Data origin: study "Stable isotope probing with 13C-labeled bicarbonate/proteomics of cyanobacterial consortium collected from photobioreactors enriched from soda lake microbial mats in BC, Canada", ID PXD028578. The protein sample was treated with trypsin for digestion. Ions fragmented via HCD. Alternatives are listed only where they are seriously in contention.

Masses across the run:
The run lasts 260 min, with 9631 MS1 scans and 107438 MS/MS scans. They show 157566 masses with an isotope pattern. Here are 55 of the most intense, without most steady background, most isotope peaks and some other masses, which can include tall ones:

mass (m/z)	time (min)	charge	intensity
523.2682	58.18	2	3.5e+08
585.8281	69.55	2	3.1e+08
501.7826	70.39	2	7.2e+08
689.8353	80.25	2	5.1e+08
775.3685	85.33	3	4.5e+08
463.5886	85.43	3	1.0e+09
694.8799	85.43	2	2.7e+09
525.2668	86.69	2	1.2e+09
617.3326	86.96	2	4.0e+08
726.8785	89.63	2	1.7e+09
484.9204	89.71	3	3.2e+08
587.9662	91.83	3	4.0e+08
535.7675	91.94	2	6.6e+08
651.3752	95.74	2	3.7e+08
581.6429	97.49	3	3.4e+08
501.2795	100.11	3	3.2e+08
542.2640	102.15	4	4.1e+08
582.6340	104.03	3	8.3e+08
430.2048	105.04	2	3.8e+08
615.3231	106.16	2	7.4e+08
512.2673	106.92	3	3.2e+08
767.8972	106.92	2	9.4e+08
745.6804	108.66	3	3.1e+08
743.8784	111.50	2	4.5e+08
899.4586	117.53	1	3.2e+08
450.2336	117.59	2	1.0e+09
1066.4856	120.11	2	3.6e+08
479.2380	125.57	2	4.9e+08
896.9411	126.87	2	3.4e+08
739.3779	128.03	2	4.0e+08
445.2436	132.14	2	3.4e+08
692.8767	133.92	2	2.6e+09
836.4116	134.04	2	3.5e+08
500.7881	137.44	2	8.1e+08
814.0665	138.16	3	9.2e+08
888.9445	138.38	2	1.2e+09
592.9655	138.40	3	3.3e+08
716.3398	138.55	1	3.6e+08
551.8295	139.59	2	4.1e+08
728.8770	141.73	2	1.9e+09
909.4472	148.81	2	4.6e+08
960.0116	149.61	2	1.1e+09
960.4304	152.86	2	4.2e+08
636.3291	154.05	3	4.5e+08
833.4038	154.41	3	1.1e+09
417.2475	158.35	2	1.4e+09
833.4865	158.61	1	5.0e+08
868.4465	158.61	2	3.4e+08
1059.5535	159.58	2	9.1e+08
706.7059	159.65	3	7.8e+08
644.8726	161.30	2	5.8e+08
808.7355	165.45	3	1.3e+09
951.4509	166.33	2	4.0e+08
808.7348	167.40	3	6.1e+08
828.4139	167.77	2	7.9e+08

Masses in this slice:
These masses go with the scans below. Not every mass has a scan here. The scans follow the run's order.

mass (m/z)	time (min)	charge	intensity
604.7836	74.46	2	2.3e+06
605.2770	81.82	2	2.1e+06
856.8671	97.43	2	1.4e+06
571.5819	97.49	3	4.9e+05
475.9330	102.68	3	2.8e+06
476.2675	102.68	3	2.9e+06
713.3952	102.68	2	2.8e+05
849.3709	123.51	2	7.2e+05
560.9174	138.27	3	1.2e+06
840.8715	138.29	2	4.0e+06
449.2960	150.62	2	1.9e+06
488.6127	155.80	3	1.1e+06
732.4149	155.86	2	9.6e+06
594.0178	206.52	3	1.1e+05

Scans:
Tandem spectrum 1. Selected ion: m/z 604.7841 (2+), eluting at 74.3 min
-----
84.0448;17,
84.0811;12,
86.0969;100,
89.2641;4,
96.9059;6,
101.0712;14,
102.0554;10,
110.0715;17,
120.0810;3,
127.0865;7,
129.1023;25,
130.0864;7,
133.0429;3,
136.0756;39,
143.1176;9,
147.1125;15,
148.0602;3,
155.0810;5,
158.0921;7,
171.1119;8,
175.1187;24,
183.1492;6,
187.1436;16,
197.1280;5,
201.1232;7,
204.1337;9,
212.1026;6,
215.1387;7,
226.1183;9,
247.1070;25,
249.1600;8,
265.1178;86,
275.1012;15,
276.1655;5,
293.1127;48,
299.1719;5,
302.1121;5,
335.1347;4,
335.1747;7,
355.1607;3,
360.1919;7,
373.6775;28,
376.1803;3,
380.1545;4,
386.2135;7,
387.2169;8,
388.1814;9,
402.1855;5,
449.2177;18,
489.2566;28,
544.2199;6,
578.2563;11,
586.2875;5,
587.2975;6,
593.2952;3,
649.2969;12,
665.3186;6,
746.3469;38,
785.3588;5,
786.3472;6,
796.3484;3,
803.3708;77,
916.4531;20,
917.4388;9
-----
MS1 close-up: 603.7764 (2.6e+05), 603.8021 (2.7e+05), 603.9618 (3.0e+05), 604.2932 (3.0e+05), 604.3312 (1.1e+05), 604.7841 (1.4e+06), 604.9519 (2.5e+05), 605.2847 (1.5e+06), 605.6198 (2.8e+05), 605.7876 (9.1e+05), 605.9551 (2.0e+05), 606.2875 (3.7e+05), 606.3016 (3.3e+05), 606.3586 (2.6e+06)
Candidates, best first:
  EYIGPAENGMK (0.99)
Identified fragments:
mz,ion
84.04,imm(E-H2O)
84.08,imm(K-NH3)
86.10,imm(L/I)
102.06,a1
127.09,internal GP-CO
129.10,y1-H2O
130.09,y1-NH3
136.08,imm(Y)
143.12,internal IG-CO
147.11,y1
155.08,internal GP
171.11,internal IG
226.12,internal GPA
265.12,a2
275.10,b2-H2O
293.11,b2
335.17,y3
355.16,internal GPAE
373.68,y7²⁺
388.18,b3-H2O
402.19,y8²⁺
449.22,y4
578.26,y5
649.30,y6
746.35,y7
785.36,y8-H2O
786.35,y8-NH3
803.37,y8
916.45,y9

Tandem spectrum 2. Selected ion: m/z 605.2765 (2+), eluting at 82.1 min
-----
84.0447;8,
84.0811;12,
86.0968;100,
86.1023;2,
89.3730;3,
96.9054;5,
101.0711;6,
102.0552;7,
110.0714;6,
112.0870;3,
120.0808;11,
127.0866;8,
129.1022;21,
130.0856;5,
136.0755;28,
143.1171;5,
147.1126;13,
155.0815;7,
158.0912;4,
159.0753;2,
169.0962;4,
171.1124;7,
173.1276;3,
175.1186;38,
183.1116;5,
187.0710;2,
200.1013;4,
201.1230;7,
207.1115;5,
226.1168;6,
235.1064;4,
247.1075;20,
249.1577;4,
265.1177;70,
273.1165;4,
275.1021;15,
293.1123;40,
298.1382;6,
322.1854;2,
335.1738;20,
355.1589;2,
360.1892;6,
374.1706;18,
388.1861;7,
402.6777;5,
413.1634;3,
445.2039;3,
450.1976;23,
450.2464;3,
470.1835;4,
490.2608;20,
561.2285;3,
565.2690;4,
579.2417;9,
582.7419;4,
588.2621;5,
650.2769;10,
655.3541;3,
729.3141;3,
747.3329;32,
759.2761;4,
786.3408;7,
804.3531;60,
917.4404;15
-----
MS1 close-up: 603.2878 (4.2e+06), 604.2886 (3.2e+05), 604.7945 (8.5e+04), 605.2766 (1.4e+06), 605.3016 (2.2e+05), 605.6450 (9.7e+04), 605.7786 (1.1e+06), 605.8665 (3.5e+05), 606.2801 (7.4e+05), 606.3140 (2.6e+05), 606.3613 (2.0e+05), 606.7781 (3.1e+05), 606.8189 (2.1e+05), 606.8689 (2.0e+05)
Compared with scan 1, this peptide measures about 0.98 Da heavier. Shared peaks include that scan's b2, y1 and y3. Moved by the same mass, divided by the ion's charge: scan 1's y4 to 450.20, y5 to 579.24, y6 to 650.28, y7 to 747.33, y7²⁺ to 374.17.
Candidates, best first:
  EYIGPAEN[Deamidated]GMK (0.99)
Identified fragments:
mz,ion
84.04,imm(E-H2O)
84.08,imm(K-NH3)
86.10,imm(L/I)
102.06,a1
127.09,internal GP-CO
129.10,y1-H2O
130.09,y1-NH3
136.08,imm(Y)
143.12,internal IG-CO
147.11,y1
155.08,internal GP
169.10,internal PA
171.11,internal IG
226.12,internal GPA
265.12,a2
275.10,b2-H2O
293.11,b2
298.14,internal PAE
335.17,y3
355.16,internal GPAE
374.17,y7²⁺
388.19,b3-H2O
402.68,y8²⁺
413.16,internal PAEN[Deamidated]
445.20,b4-H2O
450.20,y4
470.18,internal PAEN[Deamidated]G
561.23,y5-H2O
579.24,y5
650.28,y6
729.31,y7-H2O
747.33,y7
786.34,y8-H2O
804.35,y8
917.44,y9

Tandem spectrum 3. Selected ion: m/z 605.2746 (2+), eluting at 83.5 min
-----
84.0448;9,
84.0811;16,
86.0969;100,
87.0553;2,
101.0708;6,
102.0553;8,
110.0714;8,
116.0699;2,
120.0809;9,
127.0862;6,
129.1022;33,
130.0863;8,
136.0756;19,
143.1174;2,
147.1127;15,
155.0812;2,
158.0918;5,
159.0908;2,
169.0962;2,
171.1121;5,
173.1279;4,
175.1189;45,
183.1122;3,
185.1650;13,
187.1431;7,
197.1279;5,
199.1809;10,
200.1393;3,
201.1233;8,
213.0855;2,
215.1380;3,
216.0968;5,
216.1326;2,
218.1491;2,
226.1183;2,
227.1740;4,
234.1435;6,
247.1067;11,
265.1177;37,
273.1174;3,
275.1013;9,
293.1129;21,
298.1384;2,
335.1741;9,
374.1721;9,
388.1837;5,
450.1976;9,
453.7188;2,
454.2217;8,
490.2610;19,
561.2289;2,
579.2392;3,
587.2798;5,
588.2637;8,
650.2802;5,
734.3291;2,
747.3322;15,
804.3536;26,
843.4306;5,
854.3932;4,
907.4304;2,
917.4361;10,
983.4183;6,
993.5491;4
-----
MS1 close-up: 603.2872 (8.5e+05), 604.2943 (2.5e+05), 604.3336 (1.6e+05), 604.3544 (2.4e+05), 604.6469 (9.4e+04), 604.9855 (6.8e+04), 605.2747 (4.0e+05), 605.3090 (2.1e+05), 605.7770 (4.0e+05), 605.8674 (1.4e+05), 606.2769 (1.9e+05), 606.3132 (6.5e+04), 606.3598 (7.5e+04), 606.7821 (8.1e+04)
Same precursor as scan 2. Recurring here: scan 2's y3, y4, y5, y6, y7, y7²⁺, y8 and y9.
Candidates, best first:
  EYIGPAEN[Deamidated]GMK (0.99)
Identified fragments:
mz,ion
84.04,imm(E-H2O)
84.08,imm(K-NH3)
86.10,imm(L/I)
102.06,a1
127.09,internal GP-CO
129.10,y1-H2O
130.09,y1-NH3
136.08,imm(Y)
143.12,internal IG-CO
147.11,y1
155.08,internal GP
169.10,internal PA
171.11,internal IG
226.12,internal GPA
265.12,a2
275.10,b2-H2O
293.11,b2
298.14,internal PAE
335.17,y3
374.17,y7²⁺
388.18,b3-H2O
450.20,y4
561.23,y5-H2O
579.24,y5
650.28,y6
747.33,y7
804.35,y8
917.44,y9

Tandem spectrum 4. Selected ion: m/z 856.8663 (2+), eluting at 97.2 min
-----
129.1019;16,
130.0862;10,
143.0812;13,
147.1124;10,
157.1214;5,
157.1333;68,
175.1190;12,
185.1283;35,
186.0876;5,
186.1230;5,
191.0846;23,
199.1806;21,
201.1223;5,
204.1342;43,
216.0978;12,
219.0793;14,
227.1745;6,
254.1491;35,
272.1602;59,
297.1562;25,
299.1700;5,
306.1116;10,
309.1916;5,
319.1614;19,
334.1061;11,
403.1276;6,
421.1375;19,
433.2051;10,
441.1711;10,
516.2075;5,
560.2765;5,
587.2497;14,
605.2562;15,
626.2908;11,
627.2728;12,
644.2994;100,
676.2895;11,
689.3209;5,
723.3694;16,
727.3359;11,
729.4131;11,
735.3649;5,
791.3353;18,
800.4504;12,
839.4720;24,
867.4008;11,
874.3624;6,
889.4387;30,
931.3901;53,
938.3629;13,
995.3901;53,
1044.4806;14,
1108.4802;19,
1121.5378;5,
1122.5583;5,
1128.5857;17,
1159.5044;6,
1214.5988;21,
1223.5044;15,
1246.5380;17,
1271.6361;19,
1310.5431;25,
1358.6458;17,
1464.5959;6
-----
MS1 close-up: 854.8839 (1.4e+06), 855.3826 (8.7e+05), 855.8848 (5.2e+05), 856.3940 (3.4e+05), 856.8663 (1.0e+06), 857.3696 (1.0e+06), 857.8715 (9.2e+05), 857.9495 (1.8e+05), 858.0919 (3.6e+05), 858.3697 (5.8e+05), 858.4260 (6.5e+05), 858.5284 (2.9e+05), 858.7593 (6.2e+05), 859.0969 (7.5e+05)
Candidates, best first:
  AISMSDLGM[Oxidation]M[Oxidation]PNNDGK (0.99)
Identified fragments:
mz,ion
129.10,y1-H2O
130.09,y1-NH3
147.11,y1
157.13,a2
185.13,b2
186.12,y2-H2O
191.08,internal SM-CO
201.12,internal IS
204.13,y2
219.08,internal SM
254.15,b3-H2O
272.16,b3
306.11,internal SMS
319.16,y3
334.11,internal MSD
421.14,internal SMSD
433.21,y4
441.17,internal PNND
587.25,b6-H2O
605.26,b6
626.29,y6-H2O
627.27,y6-NH3
644.30,y6
727.34,y7-CH4SO
791.34,y7
931.39,y9-CH4SO
938.36,y8
995.39,y9
1044.48,y10-CH4SO
1108.48,y10
1159.50,y11-CH4SO
1223.50,y11
1246.54,y12-CH4SO
1310.54,y12
Probably co-isolated: LIQSGPEVTVEAGEQR, 2+, precursor 856.94. Ions: y1 175.12, b2 227.17, y5 560.28, y6 689.32, y8 889.44, y11 1214.60, y13 1358.65

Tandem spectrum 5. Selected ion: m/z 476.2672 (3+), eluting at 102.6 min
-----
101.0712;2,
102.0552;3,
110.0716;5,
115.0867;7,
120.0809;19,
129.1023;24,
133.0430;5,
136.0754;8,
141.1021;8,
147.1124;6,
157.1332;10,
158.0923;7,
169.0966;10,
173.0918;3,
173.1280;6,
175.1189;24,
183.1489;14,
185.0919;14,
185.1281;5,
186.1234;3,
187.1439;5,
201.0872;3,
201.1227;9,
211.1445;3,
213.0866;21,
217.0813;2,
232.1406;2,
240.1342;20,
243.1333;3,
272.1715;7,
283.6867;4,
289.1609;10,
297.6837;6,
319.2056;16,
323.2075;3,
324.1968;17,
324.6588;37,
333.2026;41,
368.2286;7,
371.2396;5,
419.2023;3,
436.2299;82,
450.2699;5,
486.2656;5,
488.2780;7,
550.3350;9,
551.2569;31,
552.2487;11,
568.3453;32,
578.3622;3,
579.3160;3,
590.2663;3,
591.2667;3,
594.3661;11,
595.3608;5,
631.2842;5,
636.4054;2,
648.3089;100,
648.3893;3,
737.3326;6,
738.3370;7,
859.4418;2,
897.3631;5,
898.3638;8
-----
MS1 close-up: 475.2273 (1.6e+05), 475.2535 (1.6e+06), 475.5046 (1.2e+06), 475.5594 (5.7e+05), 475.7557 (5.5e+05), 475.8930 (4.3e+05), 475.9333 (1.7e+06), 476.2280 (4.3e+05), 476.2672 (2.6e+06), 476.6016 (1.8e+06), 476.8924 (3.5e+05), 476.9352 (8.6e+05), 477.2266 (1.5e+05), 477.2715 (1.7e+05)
Candidates, best first:
  LSKPAAPIPDFGGR with an M+1 precursor (0.99)
Identified fragments:
mz,ion
120.08,imm(F)
141.10,internal PA-CO
158.09,y1-NH3
169.10,internal PA
173.13,a2
175.12,y1
183.15,internal PI-CO
185.09,internal PD-CO
201.12,b2
211.14,internal PI
213.09,internal PD
232.14,y2
240.13,internal PAA
289.16,y3
324.20,b7-H2O²⁺
324.66,y6²⁺
333.20,b7²⁺
368.23,internal KPAA
419.20,y4-NH3
436.23,y4
450.27,internal PAAPI
550.34,b6-H2O
551.26,y5
568.35,b6
631.28,y6-NH3
648.31,y6

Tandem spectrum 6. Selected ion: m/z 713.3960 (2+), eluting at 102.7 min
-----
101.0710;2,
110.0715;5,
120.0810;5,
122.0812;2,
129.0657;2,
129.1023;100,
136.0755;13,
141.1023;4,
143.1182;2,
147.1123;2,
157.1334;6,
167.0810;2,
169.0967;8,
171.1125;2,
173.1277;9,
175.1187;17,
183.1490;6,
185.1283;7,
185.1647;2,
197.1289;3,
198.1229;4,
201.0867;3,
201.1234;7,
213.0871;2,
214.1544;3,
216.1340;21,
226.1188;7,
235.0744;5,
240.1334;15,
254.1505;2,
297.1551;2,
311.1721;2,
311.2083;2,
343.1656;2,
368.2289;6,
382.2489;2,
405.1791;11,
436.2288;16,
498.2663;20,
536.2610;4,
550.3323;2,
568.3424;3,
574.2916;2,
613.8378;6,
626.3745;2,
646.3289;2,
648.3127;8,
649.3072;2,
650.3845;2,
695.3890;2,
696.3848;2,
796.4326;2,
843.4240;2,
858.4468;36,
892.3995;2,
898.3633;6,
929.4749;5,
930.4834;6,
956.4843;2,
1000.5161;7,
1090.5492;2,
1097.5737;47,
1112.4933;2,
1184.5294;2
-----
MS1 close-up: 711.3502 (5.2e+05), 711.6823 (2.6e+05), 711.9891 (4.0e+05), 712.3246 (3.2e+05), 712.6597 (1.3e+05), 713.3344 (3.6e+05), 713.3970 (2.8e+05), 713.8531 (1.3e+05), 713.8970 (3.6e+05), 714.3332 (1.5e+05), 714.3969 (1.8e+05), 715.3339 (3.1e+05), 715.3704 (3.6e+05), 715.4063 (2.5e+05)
Candidates, best first:
  LSKPAAPIPDFGGR (0.99)
Identified fragments:
mz,ion
120.08,imm(F)
173.13,a2
175.12,y1
201.12,b2
240.13,internal PAA
311.21,b3-H2O
368.23,internal KPAA
436.23,y4
550.33,b6-H2O
568.34,b6
648.31,y6
858.45,y8
929.47,y9
930.48,y9 isotope
1000.52,y10
1097.57,y11

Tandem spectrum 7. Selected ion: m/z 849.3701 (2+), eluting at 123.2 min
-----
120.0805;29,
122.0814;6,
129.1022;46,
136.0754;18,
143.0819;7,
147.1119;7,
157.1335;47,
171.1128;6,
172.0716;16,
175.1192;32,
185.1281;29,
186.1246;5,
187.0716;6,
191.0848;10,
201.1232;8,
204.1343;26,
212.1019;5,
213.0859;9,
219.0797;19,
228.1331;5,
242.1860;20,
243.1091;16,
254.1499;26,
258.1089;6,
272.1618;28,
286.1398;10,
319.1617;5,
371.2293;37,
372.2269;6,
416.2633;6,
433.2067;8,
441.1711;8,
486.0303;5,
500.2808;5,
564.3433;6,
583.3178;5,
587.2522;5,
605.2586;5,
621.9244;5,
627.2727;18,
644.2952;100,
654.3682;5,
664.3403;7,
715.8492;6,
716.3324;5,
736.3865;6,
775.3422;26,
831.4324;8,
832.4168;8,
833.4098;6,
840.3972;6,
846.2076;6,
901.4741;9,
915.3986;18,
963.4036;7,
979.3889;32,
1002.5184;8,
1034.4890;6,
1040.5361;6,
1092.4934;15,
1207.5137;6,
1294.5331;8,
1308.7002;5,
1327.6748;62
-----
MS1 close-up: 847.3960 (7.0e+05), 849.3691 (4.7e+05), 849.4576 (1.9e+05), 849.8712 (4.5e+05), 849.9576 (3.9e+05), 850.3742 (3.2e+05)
Candidates, best first:
  AISMSDLGM[Oxidation]MPNNDGK with an M+1 precursor (0.98)
Identified fragments:
mz,ion
129.10,y1-H2O
147.11,y1
157.13,a2
171.11,internal LG
185.13,b2
186.12,y2-H2O
191.08,internal SM-CO
201.12,internal IS
204.13,y2
212.10,internal PN
219.08,internal SM
254.15,b3-H2O
272.16,b3
286.14,internal DLG
319.16,y3
433.21,y4
441.17,internal PNND
587.25,b6-H2O
605.26,b6
627.27,y6-NH3
644.30,y6
775.34,y7
915.40,y9-CH4SO
979.39,y9
1092.49,y10
1207.51,y11
1294.53,y12

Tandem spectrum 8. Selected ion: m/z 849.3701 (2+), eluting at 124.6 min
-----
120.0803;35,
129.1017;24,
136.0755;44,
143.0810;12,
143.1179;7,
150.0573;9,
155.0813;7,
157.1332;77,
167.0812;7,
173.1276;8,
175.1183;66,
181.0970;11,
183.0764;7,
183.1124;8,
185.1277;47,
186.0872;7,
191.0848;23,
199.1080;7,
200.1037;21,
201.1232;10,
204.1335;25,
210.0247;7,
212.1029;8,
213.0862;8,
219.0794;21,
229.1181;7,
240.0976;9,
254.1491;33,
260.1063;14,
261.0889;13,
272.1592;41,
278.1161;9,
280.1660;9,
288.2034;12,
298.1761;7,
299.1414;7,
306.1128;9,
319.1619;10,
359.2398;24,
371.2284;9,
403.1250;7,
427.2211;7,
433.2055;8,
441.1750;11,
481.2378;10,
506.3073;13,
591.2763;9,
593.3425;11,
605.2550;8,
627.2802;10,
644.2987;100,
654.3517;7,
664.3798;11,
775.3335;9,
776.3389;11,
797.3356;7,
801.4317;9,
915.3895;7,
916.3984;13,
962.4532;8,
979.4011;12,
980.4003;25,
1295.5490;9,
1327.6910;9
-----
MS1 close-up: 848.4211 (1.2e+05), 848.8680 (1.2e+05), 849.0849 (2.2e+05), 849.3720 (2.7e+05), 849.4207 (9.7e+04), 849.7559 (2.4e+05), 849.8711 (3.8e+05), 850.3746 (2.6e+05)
Candidates, best first:
  AISMSDLGM[Oxidation]MPNNDGK with an M+1 precursor (0.95)
Identified fragments:
mz,ion
129.10,y1-H2O
157.13,a2
185.13,b2
204.13,y2
254.15,b3-H2O
272.16,b3
306.11,internal SMS
319.16,y3
433.21,y4
605.26,b6
627.28,y6-NH3
644.30,y6
775.33,y7
776.34,y7 isotope
915.39,y9-CH4SO
916.40,y9-CH4SO isotope
979.40,y9
980.40,y9 isotope

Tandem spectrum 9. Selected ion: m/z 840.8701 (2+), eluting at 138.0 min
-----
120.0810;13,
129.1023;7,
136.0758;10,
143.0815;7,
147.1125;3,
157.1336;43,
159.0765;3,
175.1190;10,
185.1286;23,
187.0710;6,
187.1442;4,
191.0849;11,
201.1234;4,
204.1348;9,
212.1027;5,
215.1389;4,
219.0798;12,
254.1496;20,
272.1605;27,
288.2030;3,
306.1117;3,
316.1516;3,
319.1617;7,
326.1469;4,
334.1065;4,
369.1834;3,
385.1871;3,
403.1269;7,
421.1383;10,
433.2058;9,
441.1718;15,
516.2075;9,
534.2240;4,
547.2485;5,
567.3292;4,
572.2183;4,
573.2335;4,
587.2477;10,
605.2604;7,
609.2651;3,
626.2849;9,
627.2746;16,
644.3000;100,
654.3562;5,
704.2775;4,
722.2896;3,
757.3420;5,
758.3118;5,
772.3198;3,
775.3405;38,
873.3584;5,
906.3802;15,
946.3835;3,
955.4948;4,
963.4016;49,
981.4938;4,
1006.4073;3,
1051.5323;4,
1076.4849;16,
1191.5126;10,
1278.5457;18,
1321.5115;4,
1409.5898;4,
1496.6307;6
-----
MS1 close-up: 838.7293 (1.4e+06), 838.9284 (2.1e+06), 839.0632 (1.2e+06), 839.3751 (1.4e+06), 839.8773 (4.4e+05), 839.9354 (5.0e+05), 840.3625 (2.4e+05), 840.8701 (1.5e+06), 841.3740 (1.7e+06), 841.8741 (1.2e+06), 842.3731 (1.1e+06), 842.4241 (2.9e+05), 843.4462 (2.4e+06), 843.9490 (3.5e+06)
Relative to scan 4, this peptide measures about 31.99 Da lighter. Recurring here: scan 4's b2, b3, b6, y1, y2, y3, y4 and y6. Moved by the same mass: that scan's y8 to 906.38, y9 to 963.40, y10 to 1076.48, y11 to 1191.51, y12 to 1278.55.
Candidates, best first:
  AISMSDLGMMPNNDGK (0.99)
Identified fragments:
mz,ion
129.10,y1-H2O
147.11,y1
157.13,a2
185.13,b2
191.08,internal SM-CO
201.12,internal IS
204.13,y2
212.10,internal PN
219.08,internal SM
254.15,b3-H2O
272.16,b3
306.11,internal SMS
316.15,internal SDL
319.16,y3
326.15,internal PNN
334.11,internal MSD
385.19,b4-H2O
421.14,internal SMSD
433.21,y4
441.17,internal PNND
547.25,y5
587.25,b6-H2O
605.26,b6
626.28,y6-H2O
627.27,y6-NH3
644.30,y6
758.31,y7-NH3
775.34,y7
906.38,y8
946.38,y9-NH3
963.40,y9
1076.48,y10
1191.51,y11
1278.55,y12
1409.59,y13
1496.63,y14

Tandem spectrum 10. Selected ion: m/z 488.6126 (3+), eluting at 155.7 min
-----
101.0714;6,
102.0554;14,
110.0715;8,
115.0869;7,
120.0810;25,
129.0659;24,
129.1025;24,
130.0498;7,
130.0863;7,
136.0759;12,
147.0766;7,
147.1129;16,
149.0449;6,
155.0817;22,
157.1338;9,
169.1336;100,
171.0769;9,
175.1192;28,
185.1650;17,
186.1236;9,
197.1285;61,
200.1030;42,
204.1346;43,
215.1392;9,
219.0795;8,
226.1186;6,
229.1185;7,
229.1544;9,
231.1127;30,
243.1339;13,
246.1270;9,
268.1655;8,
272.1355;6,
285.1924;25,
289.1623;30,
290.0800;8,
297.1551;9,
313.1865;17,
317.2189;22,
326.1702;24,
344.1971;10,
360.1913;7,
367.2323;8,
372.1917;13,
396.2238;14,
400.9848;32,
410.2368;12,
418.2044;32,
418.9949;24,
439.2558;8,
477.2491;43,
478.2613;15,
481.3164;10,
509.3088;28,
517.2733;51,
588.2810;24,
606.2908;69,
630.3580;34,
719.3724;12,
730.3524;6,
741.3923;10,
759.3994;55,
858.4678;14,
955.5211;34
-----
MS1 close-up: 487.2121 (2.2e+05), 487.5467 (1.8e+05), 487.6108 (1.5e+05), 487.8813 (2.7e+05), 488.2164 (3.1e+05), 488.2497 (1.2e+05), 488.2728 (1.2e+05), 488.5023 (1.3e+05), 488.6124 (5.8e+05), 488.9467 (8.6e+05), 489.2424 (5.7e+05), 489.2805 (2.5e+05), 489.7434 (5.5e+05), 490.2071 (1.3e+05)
Candidates, best first:
  AGALPVPVEIVENR (0.99)
Identified fragments:
mz,ion
101.07,a2
102.06,imm(E)
129.07,b2
175.12,y1
200.10,b3
272.14,y2-NH3
285.19,a4
289.16,y2
313.19,b4
326.17,internal PVE
410.24,b5
418.20,y3
439.26,internal PVEI
478.26,y8²⁺
481.32,a6
509.31,b6
517.27,y4
630.36,y5
741.39,y6-H2O
759.40,y6
858.47,y7
955.52,y8

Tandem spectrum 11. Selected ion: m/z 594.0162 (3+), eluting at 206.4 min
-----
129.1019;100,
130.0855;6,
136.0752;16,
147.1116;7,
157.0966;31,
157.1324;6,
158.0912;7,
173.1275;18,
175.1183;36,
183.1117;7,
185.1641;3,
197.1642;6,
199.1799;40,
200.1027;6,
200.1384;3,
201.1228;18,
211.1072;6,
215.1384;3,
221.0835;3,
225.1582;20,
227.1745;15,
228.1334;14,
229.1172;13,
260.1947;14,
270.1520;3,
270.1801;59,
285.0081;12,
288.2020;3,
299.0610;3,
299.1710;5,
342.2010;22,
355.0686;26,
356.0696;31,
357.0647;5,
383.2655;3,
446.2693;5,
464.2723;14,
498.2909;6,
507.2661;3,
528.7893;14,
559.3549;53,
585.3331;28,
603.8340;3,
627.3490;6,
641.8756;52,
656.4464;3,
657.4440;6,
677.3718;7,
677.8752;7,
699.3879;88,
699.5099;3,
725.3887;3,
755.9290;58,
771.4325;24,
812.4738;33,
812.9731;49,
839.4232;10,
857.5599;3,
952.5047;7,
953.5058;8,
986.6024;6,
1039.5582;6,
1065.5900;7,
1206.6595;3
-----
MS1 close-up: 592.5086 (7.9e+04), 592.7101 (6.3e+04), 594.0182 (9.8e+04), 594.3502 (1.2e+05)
Candidates, best first:
  GVLLDLLERPDLGTLR (0.99)
Identified fragments:
mz,ion
129.10,a2
157.10,b2
158.09,y1-NH3
175.12,y1
199.18,internal LL-CO
201.12,internal LD-CO
215.14,internal TL
227.17,internal LL
229.12,internal LD
270.18,b3
288.20,y2
342.20,internal LLD
383.27,b4
446.27,y4
464.27,y8²⁺
498.29,b5
528.79,y9²⁺
559.35,y5
585.33,y10²⁺
641.88,y11²⁺
699.39,y12²⁺
755.93,y13²⁺
771.43,y7
812.47,y14²⁺
812.97,y14²⁺ isotope
1039.56,y9-NH3

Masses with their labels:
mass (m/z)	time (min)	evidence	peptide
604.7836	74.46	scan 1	EYIGPAENGMK
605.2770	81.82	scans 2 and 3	EYIGPAEN[Deamidated]GMK
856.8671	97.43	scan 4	AISMSDLGM[Oxidation]M[Oxidation]PNNDGK
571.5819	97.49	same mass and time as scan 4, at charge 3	AISMSDLGM[Oxidation]M[Oxidation]PNNDGK
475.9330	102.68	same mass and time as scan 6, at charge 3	LSKPAAPIPDFGGR
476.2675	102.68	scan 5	LSKPAAPIPDFGGR with an M+1 precursor
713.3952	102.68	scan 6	LSKPAAPIPDFGGR
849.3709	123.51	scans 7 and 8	AISMSDLGM[Oxidation]MPNNDGK with an M+1 precursor
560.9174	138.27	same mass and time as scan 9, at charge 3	AISMSDLGMMPNNDGK
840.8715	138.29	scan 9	AISMSDLGMMPNNDGK
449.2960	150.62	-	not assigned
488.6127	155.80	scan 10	AGALPVPVEIVENR
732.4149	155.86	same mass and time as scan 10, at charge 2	AGALPVPVEIVENR
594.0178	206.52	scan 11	GVLLDLLERPDLGTLR